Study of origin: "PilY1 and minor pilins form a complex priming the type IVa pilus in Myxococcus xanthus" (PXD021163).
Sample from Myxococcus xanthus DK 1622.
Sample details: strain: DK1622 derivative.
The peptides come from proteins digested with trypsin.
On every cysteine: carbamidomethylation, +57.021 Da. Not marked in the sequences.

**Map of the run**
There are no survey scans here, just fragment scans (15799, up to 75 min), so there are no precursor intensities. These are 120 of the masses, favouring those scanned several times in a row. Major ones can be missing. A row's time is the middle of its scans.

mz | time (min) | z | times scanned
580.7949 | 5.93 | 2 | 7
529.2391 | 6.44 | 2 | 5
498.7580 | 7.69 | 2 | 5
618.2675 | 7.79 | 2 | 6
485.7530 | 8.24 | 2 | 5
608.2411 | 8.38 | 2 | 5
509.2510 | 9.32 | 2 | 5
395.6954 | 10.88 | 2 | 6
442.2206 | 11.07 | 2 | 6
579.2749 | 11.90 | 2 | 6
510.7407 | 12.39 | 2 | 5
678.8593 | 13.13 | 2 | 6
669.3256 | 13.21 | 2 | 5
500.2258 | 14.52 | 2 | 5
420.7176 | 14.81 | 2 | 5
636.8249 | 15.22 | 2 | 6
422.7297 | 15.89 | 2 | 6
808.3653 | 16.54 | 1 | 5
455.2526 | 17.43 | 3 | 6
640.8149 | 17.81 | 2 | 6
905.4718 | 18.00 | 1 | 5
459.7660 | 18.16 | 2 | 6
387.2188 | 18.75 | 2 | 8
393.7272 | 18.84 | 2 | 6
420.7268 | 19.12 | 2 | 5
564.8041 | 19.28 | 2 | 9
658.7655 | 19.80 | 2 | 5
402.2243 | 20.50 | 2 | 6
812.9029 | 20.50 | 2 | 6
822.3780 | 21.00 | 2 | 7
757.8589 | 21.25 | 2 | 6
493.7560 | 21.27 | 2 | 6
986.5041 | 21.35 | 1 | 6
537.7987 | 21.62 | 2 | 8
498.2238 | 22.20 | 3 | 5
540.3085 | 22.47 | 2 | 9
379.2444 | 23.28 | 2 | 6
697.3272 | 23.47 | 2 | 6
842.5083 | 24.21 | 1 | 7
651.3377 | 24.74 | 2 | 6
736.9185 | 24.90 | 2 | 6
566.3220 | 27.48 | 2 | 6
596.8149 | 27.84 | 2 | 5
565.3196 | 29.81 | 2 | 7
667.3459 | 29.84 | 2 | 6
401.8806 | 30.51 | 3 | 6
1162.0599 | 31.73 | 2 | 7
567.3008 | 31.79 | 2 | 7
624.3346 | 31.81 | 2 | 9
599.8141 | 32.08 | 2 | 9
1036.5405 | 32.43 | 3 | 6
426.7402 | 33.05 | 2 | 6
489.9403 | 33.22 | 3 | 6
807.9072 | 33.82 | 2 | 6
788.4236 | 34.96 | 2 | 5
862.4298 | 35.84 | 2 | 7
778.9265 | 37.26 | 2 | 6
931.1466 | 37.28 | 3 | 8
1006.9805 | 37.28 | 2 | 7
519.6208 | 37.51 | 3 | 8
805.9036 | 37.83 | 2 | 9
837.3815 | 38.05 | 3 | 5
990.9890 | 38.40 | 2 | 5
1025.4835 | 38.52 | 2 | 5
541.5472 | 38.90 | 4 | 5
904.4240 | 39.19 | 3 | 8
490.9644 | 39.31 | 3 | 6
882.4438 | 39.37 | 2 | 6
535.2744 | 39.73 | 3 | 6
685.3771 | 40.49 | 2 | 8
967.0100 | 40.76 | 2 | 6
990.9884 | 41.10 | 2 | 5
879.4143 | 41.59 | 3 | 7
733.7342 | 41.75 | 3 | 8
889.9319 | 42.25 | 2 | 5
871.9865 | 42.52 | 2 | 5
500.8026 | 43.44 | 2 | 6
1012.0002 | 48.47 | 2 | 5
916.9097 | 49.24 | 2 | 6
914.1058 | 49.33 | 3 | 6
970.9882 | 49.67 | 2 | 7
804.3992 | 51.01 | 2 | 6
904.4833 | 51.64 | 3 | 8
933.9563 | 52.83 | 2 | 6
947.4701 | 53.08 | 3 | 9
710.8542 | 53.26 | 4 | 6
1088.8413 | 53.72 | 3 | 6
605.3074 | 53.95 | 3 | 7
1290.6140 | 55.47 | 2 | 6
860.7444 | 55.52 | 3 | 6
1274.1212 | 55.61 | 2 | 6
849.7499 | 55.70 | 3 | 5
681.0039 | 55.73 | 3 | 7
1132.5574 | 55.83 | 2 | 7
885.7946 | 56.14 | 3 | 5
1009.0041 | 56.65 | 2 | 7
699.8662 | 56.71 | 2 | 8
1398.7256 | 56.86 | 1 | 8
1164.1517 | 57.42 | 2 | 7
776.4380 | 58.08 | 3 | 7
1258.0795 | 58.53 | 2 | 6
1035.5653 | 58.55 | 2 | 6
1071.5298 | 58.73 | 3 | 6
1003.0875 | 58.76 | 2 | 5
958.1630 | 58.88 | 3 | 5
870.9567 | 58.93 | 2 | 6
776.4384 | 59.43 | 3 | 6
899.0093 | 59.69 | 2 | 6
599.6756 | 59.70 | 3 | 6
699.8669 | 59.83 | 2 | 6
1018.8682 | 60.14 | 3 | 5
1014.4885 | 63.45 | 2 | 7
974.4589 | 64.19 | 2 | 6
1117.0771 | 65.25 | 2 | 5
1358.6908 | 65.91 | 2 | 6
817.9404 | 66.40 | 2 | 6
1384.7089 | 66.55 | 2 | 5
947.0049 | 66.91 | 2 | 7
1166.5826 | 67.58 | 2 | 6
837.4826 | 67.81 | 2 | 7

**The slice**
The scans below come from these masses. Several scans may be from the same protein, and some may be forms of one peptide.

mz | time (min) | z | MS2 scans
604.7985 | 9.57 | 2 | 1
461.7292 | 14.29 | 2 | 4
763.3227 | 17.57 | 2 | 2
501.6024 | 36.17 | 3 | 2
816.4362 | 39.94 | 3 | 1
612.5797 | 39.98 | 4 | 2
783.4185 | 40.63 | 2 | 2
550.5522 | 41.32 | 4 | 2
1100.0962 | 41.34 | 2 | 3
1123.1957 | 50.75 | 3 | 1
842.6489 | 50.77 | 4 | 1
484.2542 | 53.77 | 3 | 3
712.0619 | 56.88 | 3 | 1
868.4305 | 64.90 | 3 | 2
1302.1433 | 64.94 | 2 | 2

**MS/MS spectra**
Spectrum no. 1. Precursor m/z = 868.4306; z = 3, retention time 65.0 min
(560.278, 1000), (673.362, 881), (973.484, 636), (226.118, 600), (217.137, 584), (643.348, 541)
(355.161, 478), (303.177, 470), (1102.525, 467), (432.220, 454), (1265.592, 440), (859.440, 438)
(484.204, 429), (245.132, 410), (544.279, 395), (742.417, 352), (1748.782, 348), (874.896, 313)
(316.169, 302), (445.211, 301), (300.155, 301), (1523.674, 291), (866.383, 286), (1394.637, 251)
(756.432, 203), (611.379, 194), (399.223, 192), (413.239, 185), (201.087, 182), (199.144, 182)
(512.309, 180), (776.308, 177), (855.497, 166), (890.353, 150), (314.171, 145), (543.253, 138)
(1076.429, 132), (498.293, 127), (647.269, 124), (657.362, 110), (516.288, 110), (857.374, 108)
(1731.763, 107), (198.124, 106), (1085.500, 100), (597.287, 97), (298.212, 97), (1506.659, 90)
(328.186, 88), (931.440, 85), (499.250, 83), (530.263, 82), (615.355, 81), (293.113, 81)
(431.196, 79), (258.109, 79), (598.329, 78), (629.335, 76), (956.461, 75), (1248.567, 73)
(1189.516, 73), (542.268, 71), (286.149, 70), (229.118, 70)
Identified fragments:
303.18,y2
432.22,y3
560.28,y4
673.36,y5
859.44,y6
973.48,y7
1102.53,y8
1265.59,y9
1394.64,y10
1523.67,y11
1748.78,y13
874.90,y13(2+)
931.44,y14(2+)
245.13,b2
316.17,b3
445.21,b4
544.28,b5
643.35,b6
742.42,b7
855.50,b8
286.15,y2-NH3
542.27,y4-H2O
543.25,y4-NH3
956.46,y7-NH3
1085.50,y8-NH3
1248.57,y9-NH3
1506.66,y11-NH3
1731.76,y13-NH3
866.38,y13-NH3(2+)
217.14,a2
516.29,a5
615.36,a6
198.12,internal PQ-CO
199.14,internal VV
201.09,internal AE
226.12,internal PQ
229.12,internal EV
258.11,internal QE
293.11,internal EY
298.21,internal VVV
300.16,internal AEV
314.17,internal LAE
328.19,internal EVV
355.16,internal PQE
399.22,internal AEVV
413.24,internal LAEV
484.20,internal PQEE
499.25,internal IQEQ
647.27,internal PQEEY
776.31,internal PQEEYE
Interpretation: MLAEVVVLPQEEYENWIQEQR
Posterior probability: 0.99
Competing matches: n/a
Protein: cytochrome-c oxidase (coxB, Q1CZF2)

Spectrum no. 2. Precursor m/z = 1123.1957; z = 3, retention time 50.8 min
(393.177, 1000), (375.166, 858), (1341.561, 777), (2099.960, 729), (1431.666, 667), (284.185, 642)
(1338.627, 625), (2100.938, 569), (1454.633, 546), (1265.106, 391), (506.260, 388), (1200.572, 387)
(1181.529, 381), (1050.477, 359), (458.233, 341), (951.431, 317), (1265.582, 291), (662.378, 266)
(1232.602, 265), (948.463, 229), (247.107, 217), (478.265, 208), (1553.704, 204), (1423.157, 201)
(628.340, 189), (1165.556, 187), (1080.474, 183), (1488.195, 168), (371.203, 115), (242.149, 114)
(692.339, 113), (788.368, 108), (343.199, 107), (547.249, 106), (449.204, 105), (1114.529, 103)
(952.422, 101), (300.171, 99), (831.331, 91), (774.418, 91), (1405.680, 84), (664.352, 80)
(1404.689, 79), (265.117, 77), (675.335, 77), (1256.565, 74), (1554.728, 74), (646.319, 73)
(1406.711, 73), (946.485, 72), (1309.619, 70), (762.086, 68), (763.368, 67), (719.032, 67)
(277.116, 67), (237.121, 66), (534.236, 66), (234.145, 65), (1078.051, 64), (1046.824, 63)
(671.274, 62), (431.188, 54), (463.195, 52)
Identified fragments:
234.15,y2
371.20,y3
458.23,y4
628.34,y6
788.37,y7
951.43,y8
1080.47,y9
1181.53,y10
1341.56,y11
671.27,y11(2+)
1454.63,y12
1553.70,y13
2099.96,y18
1050.48,y18(2+)
1114.53,y19(2+)
1200.57,y21(2+)
1265.11,y22(2+)
1338.63,y23(2+)
1431.67,y24(2+)
1488.20,y25(2+)
265.12,b2
393.18,b3
506.26,b4
692.34,b5
1256.57,y22-NH3(2+)
1423.16,y24-NH3(2+)
247.11,b2-H2O
375.17,b3-H2O
1404.69,b12-H2O
1405.68,b12-NH3
948.46,b16-H2O(2+)
237.12,a2
478.27,a4
242.15,internal QI
277.12,internal FE
300.17,internal IW
343.20,internal TQI
449.20,internal FEAT
463.20,internal WFE
534.24,internal WFEA
547.25,internal PGTYQ
646.32,internal PGTYQV
Interpretation: YTQIWFEATKPGTYQVLCTEYCGLSHSK
Posterior probability: 0.99
Competing matches: n/a
Protein: cytochrome-c oxidase (coxB, Q1CZF2)

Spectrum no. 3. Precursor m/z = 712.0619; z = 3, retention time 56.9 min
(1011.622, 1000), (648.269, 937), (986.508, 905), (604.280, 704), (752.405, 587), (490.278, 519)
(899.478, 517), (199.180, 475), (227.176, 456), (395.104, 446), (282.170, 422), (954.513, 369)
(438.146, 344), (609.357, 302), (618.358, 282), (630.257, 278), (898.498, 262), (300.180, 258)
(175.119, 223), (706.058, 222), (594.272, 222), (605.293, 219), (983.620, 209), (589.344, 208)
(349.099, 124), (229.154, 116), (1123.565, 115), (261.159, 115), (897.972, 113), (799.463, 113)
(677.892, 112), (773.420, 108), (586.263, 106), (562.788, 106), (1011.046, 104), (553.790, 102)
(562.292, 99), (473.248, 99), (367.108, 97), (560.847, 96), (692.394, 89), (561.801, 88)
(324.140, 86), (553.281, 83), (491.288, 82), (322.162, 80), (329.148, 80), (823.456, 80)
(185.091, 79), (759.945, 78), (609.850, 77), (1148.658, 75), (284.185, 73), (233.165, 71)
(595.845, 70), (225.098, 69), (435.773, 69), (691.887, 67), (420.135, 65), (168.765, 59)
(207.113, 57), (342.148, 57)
Identified fragments:
175.12,y1
490.28,y4
589.34,y5
752.41,y6
899.48,y7
986.51,y8
1123.57,y9
562.29,y9(2+)
897.97,y15(2+)
954.51,y16(2+)
1011.05,y17(2+)
227.18,b2
799.46,b7
1011.62,b9
1148.66,b10
618.36,b11(2+)
691.89,b12(2+)
773.42,b13(2+)
473.25,y4-NH3
553.28,y9-H2O(2+)
609.36,b11-H2O(2+)
609.85,b11-NH3(2+)
898.50,b16-NH3(2+)
199.18,a2
983.62,a9
706.06,precursor-H2O(3+)
225.10,internal HS
692.39,b12(2+) isotope
Interpretation: LLITSRDVLHSFYVPAFR
Posterior probability: 0.80
Competing matches: LLLTSRDVIHSFYVPAFR - 0.15
Protein: cytochrome-c oxidase (coxB, Q1CZF2)

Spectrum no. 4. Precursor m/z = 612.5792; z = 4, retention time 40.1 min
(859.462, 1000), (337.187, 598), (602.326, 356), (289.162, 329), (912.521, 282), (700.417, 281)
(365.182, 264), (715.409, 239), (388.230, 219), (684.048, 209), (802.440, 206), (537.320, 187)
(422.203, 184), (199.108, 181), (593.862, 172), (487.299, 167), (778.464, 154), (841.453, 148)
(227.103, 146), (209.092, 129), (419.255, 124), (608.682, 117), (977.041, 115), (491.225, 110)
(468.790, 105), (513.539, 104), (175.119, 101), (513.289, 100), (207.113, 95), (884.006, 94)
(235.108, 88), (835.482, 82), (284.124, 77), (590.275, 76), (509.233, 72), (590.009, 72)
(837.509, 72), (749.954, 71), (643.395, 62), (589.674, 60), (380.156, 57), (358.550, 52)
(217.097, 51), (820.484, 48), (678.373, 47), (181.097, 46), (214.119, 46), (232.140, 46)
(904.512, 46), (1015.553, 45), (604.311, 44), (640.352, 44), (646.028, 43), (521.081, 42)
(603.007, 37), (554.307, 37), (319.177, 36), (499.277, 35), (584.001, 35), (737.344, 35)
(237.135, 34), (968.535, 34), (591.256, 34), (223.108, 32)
Identified fragments:
175.12,y1
837.51,y7
419.26,y7(2+)
468.79,y8(2+)
537.32,y9(2+)
358.55,y9(3+)
593.86,y10(2+)
643.40,y11(2+)
700.42,y12(2+)
749.95,y13(2+)
778.46,y14(2+)
835.48,y15(2+)
884.01,y16(2+)
589.67,y16(3+)
912.52,y17(2+)
608.68,y17(3+)
977.04,y18(2+)
684.05,y19(3+)
513.29,y19(4+)
235.11,b2
820.48,y7-NH3
968.54,y18-NH3(2+)
217.10,b2-H2O
380.16,b3-H2O
207.11,a2
284.12,internal PEG
513.54,y19(4+) isotope
590.01,y16(3+) isotope
Interpretation: FSYPEGPNGVNVLHVPVNRPVR
Posterior probability: 0.99
Competing matches: n/a
Protein: cytochrome-c oxidase (coxB, Q1CZF2)

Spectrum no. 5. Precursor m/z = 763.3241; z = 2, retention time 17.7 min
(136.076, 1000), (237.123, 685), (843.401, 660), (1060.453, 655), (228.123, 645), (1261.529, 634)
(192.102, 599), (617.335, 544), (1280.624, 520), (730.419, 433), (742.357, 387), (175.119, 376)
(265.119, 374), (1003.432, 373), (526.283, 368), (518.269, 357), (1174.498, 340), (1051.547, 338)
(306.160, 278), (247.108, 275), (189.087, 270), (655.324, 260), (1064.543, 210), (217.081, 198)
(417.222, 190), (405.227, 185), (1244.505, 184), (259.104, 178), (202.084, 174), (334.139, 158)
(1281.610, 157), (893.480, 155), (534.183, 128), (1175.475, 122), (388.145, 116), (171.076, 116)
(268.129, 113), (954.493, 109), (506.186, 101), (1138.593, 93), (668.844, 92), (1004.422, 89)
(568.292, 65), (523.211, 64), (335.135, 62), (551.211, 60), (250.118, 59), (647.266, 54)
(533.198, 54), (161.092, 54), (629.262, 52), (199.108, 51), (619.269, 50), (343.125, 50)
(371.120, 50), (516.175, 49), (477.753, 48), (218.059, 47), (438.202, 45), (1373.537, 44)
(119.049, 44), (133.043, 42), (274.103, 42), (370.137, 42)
Identified fragments:
175.12,y1
306.16,y2
405.23,y3
568.29,y4
655.32,y5
742.36,y6
843.40,y7
1003.43,y8
1060.45,y9
1174.50,y10
1261.53,y11
265.12,b2
523.21,b5
1244.51,y11-NH3
247.11,b2-H2O
334.14,b3-H2O
506.19,b5-NH3
237.12,a2
161.09,internal TS-CO
171.08,internal TS-H2O
189.09,internal TS
202.08,internal SN
218.06,internal GC
259.10,internal SNG
133.04,imm(C(cam))
136.08,imm(Y)
Interpretation: YTSNGCTSSYVMR
Posterior probability: 0.99
Competing matches: n/a
Protein: Putative lipoprotein MlpA (mlpA, P38371)

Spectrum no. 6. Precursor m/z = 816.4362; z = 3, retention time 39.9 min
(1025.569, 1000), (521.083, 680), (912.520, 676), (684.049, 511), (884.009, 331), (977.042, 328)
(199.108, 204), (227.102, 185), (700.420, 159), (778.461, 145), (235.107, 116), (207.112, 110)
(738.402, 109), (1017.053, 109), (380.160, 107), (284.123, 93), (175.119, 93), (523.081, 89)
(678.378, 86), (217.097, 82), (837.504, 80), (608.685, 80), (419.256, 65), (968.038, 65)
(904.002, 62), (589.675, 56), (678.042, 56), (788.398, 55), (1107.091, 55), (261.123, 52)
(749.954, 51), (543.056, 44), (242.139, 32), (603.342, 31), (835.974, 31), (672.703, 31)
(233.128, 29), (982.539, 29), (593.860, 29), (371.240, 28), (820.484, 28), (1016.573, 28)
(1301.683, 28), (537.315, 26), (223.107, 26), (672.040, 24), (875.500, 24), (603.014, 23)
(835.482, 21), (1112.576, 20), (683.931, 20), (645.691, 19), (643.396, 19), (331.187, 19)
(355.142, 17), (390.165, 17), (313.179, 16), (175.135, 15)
Same neutral mass as scan 4, in a different charge state and at about the same time. Shared peaks include that scan's y12(2+), y13(2+), y14(2+), y15(2+), y16(2+), y17(2+), y18(2+) and y19(3+).
Identified fragments:
175.12,y1
371.24,y3
837.50,y7
419.26,y7(2+)
537.32,y9(2+)
593.86,y10(2+)
643.40,y11(2+)
700.42,y12(2+)
749.95,y13(2+)
778.46,y14(2+)
835.48,y15(2+)
884.01,y16(2+)
912.52,y17(2+)
977.04,y18(2+)
1025.57,y19(2+)
684.05,y19(3+)
1107.09,y20(2+)
738.40,y20(3+)
235.11,b2
820.48,y7-NH3
875.50,y16-NH3(2+)
904.00,y17-NH3(2+)
968.04,y18-H2O(2+)
1017.05,y19-NH3(2+)
217.10,b2-H2O
380.16,b3-H2O
207.11,a2
199.11,internal PE-CO
227.10,internal PE
233.13,internal YP-CO
261.12,internal YP
284.12,internal PEG
390.17,internal YPE
Interpretation: FSYPEGPNGVNVLHVPVNRPVR
Posterior probability: 0.99
Competing matches: n/a
Protein: cytochrome-c oxidase (coxB, Q1CZF2)

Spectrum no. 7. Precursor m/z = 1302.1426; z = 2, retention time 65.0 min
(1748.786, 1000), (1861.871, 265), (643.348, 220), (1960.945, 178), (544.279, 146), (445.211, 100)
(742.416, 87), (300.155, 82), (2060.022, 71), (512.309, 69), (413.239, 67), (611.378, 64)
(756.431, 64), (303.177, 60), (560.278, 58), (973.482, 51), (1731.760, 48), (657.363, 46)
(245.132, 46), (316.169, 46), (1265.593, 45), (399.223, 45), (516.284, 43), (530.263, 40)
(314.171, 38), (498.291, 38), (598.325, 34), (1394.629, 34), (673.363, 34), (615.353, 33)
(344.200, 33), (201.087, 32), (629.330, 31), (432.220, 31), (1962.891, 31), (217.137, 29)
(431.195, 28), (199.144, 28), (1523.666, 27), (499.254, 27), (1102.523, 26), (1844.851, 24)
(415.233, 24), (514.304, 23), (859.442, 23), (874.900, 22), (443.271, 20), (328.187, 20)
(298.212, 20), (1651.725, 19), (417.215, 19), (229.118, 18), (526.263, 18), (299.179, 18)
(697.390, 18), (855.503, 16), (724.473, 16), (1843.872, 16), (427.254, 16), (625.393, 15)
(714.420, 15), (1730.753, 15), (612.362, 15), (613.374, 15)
Same neutral mass as scan 1, at another charge and at about the same time. Shared peaks include that scan's y6, y7, y8, y9, y10, y11, y13 and y13(2+).
Identified fragments:
303.18,y2
432.22,y3
560.28,y4
673.36,y5
859.44,y6
973.48,y7
1102.52,y8
1265.59,y9
1394.63,y10
1523.67,y11
1651.73,y12
1748.79,y13
874.90,y13(2+)
1861.87,y14
1960.95,y15
2060.02,y16
245.13,b2
316.17,b3
445.21,b4
544.28,b5
643.35,b6
742.42,b7
855.50,b8
1731.76,y13-NH3
1843.87,y14-H2O
1844.85,y14-NH3
526.26,b5-H2O
217.14,a2
417.22,a4
516.28,a5
615.35,a6
714.42,a7
199.14,internal VV
201.09,internal AE
229.12,internal EV
298.21,internal VVV
300.16,internal AEV
314.17,internal LAE
328.19,internal EVV
399.22,internal AEVV
413.24,internal LAEV
427.25,internal EVVV
499.25,internal IQEQ
Interpretation: MLAEVVVLPQEEYENWIQEQR
Posterior probability: 0.99
Competing matches: n/a
Protein: cytochrome-c oxidase (coxB, Q1CZF2)

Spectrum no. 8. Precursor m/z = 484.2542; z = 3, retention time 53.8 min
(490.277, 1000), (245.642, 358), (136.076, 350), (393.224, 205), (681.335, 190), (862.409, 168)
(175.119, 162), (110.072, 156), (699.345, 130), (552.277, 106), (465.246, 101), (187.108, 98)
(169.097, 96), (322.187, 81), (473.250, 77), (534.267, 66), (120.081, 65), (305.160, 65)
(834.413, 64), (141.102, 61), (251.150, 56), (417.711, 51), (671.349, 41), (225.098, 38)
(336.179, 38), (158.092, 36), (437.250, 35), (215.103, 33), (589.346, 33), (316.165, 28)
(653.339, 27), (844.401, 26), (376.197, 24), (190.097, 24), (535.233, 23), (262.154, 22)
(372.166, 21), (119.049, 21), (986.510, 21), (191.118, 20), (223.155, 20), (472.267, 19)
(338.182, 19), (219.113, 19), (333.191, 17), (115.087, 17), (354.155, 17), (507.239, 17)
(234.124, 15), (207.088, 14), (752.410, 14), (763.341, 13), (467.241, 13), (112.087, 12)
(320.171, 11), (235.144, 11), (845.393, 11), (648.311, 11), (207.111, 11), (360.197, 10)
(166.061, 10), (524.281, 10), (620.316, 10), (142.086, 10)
Identified fragments:
175.12,y1
322.19,y2
393.22,y3
490.28,y4
245.64,y4(2+)
589.35,y5
752.41,y6
986.51,y8
215.10,b2
465.25,b4
552.28,b5
699.35,b6
862.41,b7
158.09,y1-NH3
305.16,y2-NH3
376.20,y3-NH3
472.27,y4-H2O
473.25,y4-NH3
534.27,b5-H2O
681.34,b6-H2O
844.40,b7-H2O
187.11,a2
437.25,a4
524.28,a5
671.35,a6
834.41,a7
141.10,internal PA-CO
169.10,internal PA
191.12,internal AF-CO
207.09,internal HS-H2O
219.11,internal AF
223.16,internal LH-CO
225.10,internal HS
251.15,internal LH
316.17,internal PAF
320.17,internal LHS-H2O
338.18,internal LHS
354.16,internal HSF-H2O
372.17,internal HSF
535.23,internal HSFY
110.07,imm(H)
112.09,imm(R-NH3)
120.08,imm(F)
136.08,imm(Y)
Interpretation: DVLHSFYVPAFR
Posterior probability: 0.80
Competing matches: DVIHSFYVPAFR - 0.15
Protein: cytochrome-c oxidase (coxB, Q1CZF2)

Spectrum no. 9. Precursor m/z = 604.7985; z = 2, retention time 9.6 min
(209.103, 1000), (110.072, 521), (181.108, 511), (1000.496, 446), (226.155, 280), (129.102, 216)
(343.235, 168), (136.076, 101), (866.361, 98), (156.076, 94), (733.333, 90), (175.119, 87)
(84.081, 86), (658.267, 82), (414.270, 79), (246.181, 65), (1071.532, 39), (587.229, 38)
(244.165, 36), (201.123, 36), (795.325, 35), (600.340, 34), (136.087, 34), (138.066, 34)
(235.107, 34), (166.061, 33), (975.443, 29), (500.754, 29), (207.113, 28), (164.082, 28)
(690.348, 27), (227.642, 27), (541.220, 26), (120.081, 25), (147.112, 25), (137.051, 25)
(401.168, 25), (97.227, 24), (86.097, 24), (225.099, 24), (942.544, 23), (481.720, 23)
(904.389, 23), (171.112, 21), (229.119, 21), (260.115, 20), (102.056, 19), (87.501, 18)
Identified fragments:
246.18,y2
343.24,y3
414.27,y4
600.34,y6
1000.50,y10
500.75,y10(2+)
1071.53,y11
209.10,b2
795.33,b8
866.36,b9
181.11,a2
226.16,internal PK
401.17,internal PTSD
587.23,internal PTSDAD
84.08,imm(K-NH3)
110.07,imm(H)
Interpretation: HAPTSDADAPKV
Posterior probability: 0.99
Competing matches: n/a
Protein: Uncharacterized membrane protein STKORF319 (P96554)

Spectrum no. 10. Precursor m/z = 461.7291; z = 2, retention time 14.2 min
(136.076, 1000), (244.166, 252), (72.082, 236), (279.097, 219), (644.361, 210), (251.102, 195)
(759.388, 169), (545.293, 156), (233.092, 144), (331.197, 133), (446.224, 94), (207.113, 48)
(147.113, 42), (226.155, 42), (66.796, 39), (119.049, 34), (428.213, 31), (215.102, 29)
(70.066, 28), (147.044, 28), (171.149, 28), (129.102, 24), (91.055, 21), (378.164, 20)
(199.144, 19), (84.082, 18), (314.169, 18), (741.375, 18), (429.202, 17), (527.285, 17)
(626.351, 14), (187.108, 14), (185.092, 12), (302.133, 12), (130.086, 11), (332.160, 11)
Identified fragments:
147.11,y1
244.17,y2
331.20,y3
446.22,y4
545.29,y5
644.36,y6
759.39,y7
279.10,b2
378.16,b3
129.10,y1-H2O
130.09,y1-NH3
226.16,y2-H2O
314.17,y3-NH3
428.21,y4-H2O
429.20,y4-NH3
215.10,y4-NH3(2+)
527.29,y5-H2O
626.35,y6-H2O
741.38,y7-H2O
251.10,a2
171.15,internal VV-CO
185.09,internal SP
199.14,internal VV
302.13,internal VDS
70.07,imm(P)
72.08,imm(V)
84.08,imm(K-NH3)
136.08,imm(Y)
Interpretation: YDVVDSPK
Posterior probability: 0.99
Competing matches: n/a
Protein: Putative lipoprotein MlpA (mlpA, P38371)

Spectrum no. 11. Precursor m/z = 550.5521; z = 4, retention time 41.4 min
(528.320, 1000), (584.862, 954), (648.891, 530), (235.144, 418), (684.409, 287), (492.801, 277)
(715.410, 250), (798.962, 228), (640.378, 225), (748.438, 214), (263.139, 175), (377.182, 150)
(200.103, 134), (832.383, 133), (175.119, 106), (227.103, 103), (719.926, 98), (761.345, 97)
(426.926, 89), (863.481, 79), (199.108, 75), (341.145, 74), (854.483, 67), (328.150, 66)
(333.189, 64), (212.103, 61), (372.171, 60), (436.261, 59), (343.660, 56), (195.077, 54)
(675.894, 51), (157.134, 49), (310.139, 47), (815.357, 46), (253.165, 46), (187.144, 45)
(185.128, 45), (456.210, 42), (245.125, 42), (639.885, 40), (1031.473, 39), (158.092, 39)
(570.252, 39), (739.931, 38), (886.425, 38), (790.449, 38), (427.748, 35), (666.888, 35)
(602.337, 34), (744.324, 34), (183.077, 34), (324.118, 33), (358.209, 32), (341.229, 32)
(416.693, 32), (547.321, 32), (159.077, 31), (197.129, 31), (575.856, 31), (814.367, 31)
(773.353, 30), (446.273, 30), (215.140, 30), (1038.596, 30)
Identified fragments:
175.12,y1
333.19,y3
446.27,y4
547.32,y5
715.41,y7
358.21,y7(2+)
436.26,y8(2+)
492.80,y9(2+)
528.32,y10(2+)
584.86,y11(2+)
648.89,y12(2+)
684.41,y13(2+)
719.93,y14(2+)
748.44,y15(2+)
798.96,y16(2+)
863.48,y17(2+)
263.14,b2
377.18,b3
761.35,b7
832.38,b8
1031.47,b10
158.09,y1-NH3
854.48,y8-NH3
427.75,y8-NH3(2+)
1038.60,y10-NH3
575.86,y11-H2O(2+)
639.89,y12-H2O(2+)
640.38,y12-NH3(2+)
675.89,y13-NH3(2+)
739.93,y15-NH3(2+)
790.45,y16-NH3(2+)
245.13,b2-H2O
744.32,b7-NH3
814.37,b8-H2O
815.36,b8-NH3
235.14,a2
157.13,internal LA-CO
159.08,internal TG
185.13,internal LA
187.14,internal TL-CO
197.13,internal TL-H2O
199.11,internal PE-CO
200.10,internal AQ
212.10,internal NP
215.14,internal TL
227.10,internal PE
310.14,internal PET-H2O
328.15,internal PET
341.15,internal NPE
341.23,internal ALR
456.21,internal PETGA
Interpretation: YVNPETGAAQLALRPATLASR
Posterior probability: 0.99
Competing matches: n/a
Protein: Putative lipoprotein MlpA (mlpA, P38371)

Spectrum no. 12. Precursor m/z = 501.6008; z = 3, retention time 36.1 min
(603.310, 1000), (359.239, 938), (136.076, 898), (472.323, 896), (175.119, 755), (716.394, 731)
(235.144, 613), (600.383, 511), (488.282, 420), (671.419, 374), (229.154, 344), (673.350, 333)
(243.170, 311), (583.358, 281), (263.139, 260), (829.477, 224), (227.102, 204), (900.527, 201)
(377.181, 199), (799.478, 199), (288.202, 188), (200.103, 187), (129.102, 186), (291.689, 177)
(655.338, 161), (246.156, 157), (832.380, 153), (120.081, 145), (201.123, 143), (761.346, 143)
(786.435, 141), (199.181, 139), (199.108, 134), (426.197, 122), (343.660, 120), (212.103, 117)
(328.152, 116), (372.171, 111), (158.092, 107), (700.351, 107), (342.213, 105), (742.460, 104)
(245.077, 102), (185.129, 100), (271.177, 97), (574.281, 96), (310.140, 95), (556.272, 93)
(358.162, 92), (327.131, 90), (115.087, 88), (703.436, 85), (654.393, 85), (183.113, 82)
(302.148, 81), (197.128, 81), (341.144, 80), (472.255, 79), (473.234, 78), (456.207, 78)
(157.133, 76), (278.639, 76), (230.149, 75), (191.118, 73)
Against scan 11, this peptide measures about 696.40 Da lighter. Recurring here: that scan's b2, b3, b7, b8 and y1.
Identified fragments:
175.12,y1
288.20,y2
359.24,y3
472.32,y4
600.38,y5
671.42,y6
742.46,y7
799.48,y8
900.53,y9
263.14,b2
377.18,b3
761.35,b7
832.38,b8
158.09,y1-NH3
271.18,y2-NH3
342.21,y3-NH3
583.36,y5-NH3
654.39,y6-NH3
235.14,a2
157.13,internal LA-CO
185.13,internal LA
199.11,internal PE-CO
200.10,internal AQ
212.10,internal NP
227.10,internal PE
310.14,internal PET-H2O
328.15,internal PET
341.14,internal NPE
456.21,internal PETGA
136.08,imm(Y)
Interpretation: YVNPETGAAQLALR
Posterior probability: 0.90
Competing matches: n/a
Protein: Putative lipoprotein MlpA (mlpA, P38371)

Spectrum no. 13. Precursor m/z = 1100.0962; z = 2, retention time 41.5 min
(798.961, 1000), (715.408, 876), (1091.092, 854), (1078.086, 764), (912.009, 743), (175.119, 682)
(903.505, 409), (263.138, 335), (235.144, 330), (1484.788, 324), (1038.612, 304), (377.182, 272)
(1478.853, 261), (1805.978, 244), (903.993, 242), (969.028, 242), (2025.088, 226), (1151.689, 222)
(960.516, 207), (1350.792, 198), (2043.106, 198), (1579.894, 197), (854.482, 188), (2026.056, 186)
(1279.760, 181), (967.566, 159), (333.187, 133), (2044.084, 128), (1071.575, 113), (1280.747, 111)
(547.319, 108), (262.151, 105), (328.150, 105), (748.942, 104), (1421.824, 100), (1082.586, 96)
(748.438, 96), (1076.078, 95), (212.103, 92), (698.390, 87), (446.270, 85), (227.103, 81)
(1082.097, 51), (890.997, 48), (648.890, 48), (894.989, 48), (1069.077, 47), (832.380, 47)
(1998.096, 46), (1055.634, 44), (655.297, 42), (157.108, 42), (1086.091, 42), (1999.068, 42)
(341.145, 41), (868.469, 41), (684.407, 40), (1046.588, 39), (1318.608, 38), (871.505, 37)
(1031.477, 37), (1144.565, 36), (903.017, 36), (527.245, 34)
The same neutral mass as scan 11, in a different charge state and at about the same time. Recurring here: scan 11's y3, y4, y5, y7, y12(2+), y13(2+), y15(2+) and y16(2+).
Identified fragments:
175.12,y1
262.15,y2
333.19,y3
446.27,y4
547.32,y5
715.41,y7
871.51,y8
1055.63,y10
648.89,y12(2+)
684.41,y13(2+)
748.44,y15(2+)
798.96,y16(2+)
912.01,y18(2+)
969.03,y19(2+)
263.14,b2
377.18,b3
832.38,b8
1031.48,b10
1144.57,b11
1484.79,b14
2025.09,b20
157.11,y1-H2O
854.48,y8-NH3
967.57,y9-NH3
1038.61,y10-NH3
1151.69,y11-NH3
1350.79,y13-NH3
1421.82,y14-NH3
1478.85,y15-NH3
1579.89,y16-NH3
1805.98,y18-NH3
960.52,b19-H2O(2+)
235.14,a2
1091.09,precursor-H2O(2+)
212.10,internal NP
227.10,internal PE
328.15,internal PET
341.15,internal NPE
527.25,internal PETGAA
748.94,y15(2+) isotope
Interpretation: YVNPETGAAQLALRPATLASR
Posterior probability: 0.99
Competing matches: n/a
Protein: Putative lipoprotein MlpA (mlpA, P38371)

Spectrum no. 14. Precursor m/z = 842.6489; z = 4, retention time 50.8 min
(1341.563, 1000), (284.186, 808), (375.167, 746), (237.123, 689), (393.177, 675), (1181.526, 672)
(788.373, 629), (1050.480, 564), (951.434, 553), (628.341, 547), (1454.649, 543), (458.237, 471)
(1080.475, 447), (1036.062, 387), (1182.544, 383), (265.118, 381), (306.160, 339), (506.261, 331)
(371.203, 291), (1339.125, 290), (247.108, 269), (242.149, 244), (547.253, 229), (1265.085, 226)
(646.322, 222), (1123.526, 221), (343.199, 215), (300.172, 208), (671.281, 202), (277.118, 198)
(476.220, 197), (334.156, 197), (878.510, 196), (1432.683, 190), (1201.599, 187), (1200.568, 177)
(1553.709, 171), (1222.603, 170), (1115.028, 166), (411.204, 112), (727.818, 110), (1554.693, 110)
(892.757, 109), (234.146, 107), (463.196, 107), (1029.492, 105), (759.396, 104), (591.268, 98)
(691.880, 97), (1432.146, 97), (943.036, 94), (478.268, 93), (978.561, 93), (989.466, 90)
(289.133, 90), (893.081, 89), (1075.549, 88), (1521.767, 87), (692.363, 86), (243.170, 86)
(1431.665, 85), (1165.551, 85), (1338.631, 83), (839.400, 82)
Same neutral mass as scan 2, in a different charge state and at about the same time. Recurring here: that scan's y11(2+), y12, y13, y18(2+), y21(2+), y22(2+), y23(2+) and y24(2+).
Identified fragments:
234.15,y2
371.20,y3
458.24,y4
628.34,y6
788.37,y7
951.43,y8
476.22,y8(2+)
1080.48,y9
1181.53,y10
591.27,y10(2+)
1341.56,y11
671.28,y11(2+)
1454.65,y12
727.82,y12(2+)
1553.71,y13
1050.48,y18(2+)
1200.57,y21(2+)
1265.09,y22(2+)
1338.63,y23(2+)
892.76,y23(3+)
1431.67,y24(2+)
265.12,b2
393.18,b3
506.26,b4
839.40,b6
306.16,y6-NH3(2+)
247.11,b2-H2O
375.17,b3-H2O
237.12,a2
478.27,a4
242.15,internal QI
277.12,internal FE
300.17,internal IW
334.16,internal WF
343.20,internal TQI
463.20,internal WFE
547.25,internal PGTYQ
646.32,internal PGTYQV
Interpretation: YTQIWFEATKPGTYQVLCTEYCGLSHSK
Posterior probability: 0.99
Competing matches: n/a
Protein: cytochrome-c oxidase (coxB, Q1CZF2)

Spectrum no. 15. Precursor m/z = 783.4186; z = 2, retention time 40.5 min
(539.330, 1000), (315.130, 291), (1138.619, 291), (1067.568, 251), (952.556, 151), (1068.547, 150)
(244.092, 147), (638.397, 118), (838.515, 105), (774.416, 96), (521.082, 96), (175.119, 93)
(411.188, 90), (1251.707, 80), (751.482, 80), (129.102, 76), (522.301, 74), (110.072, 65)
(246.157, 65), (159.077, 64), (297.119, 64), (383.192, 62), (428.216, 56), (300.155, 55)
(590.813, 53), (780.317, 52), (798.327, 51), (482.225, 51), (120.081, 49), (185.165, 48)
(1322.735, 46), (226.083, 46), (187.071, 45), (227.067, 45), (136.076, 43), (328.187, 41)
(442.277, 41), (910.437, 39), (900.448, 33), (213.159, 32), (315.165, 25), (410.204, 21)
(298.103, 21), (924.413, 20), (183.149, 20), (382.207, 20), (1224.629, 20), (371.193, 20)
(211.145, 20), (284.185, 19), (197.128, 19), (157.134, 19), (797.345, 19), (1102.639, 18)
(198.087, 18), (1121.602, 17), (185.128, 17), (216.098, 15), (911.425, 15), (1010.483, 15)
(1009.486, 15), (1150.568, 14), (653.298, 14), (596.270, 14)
Identified fragments:
175.12,y1
246.16,y2
442.28,y4
539.33,y5
638.40,y6
751.48,y7
838.52,y8
952.56,y9
1138.62,y11
1251.71,y12
1322.74,y13
244.09,b2
315.13,b3
428.22,b4
522.30,y5-NH3
1121.60,y11-NH3
226.08,b2-H2O
227.07,b2-NH3
297.12,b3-H2O
298.10,b3-NH3
410.20,b4-H2O
411.19,b4-NH3
482.23,b5-NH3
596.27,b6-H2O
797.35,b8-H2O
798.33,b8-NH3
1009.49,b10-H2O
1010.48,b10-NH3
216.10,a2
774.42,precursor-H2O(2+)
157.13,internal AL-CO
159.08,internal DA-CO
185.13,internal AL
185.17,internal LV-CO
187.07,internal DA
197.13,internal VP
213.16,internal LV
300.16,internal DAL
315.17,internal NSL
371.19,internal DALA
Interpretation: QDALADNSLVPPVAR
Posterior probability: 0.99
Competing matches: n/a
Protein: cytochrome-c oxidase (coxB, Q1CZF2)

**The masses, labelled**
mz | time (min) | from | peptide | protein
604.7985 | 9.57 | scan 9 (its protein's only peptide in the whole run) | HAPTSDADAPKV | Uncharacterized membrane protein STKORF319 (P96554) (rests on one peptide)
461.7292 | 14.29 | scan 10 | YDVVDSPK | mlpA
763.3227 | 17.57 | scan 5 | YTSNGCTSSYVMR | mlpA
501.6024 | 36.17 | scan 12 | YVNPETGAAQLALR | mlpA
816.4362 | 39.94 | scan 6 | FSYPEGPNGVNVLHVPVNRPVR | coxB
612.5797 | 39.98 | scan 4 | FSYPEGPNGVNVLHVPVNRPVR | coxB
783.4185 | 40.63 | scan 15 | QDALADNSLVPPVAR | coxB
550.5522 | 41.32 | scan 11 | YVNPETGAAQLALRPATLASR | mlpA
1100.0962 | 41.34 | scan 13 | YVNPETGAAQLALRPATLASR | mlpA
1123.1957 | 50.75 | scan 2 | YTQIWFEATKPGTYQVLCTEYCGLSHSK | coxB
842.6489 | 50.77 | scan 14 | YTQIWFEATKPGTYQVLCTEYCGLSHSK | coxB
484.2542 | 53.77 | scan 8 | DVLHSFYVPAFR (I or L uncertain) | coxB
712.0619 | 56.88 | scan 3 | LLITSRDVLHSFYVPAFR (I or L uncertain) | coxB
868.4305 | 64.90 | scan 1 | MLAEVVVLPQEEYENWIQEQR | coxB
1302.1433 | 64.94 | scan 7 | MLAEVVVLPQEEYENWIQEQR | coxB

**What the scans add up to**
- Scans 1, 2, 3, 4, 6, 7, 8, 14 and 15: 6 peptides of cytochrome-c oxidase (coxB, Q1CZF2). These scans cover residues 116-155, 165-213 and 221-235 of its 348 residues.
- Scans 5, 10, 11, 12 and 13: 4 peptides of Putative lipoprotein MlpA (mlpA, P38371). These scans cover residues 43-50, 72-92 and 169-181 of its 236 residues.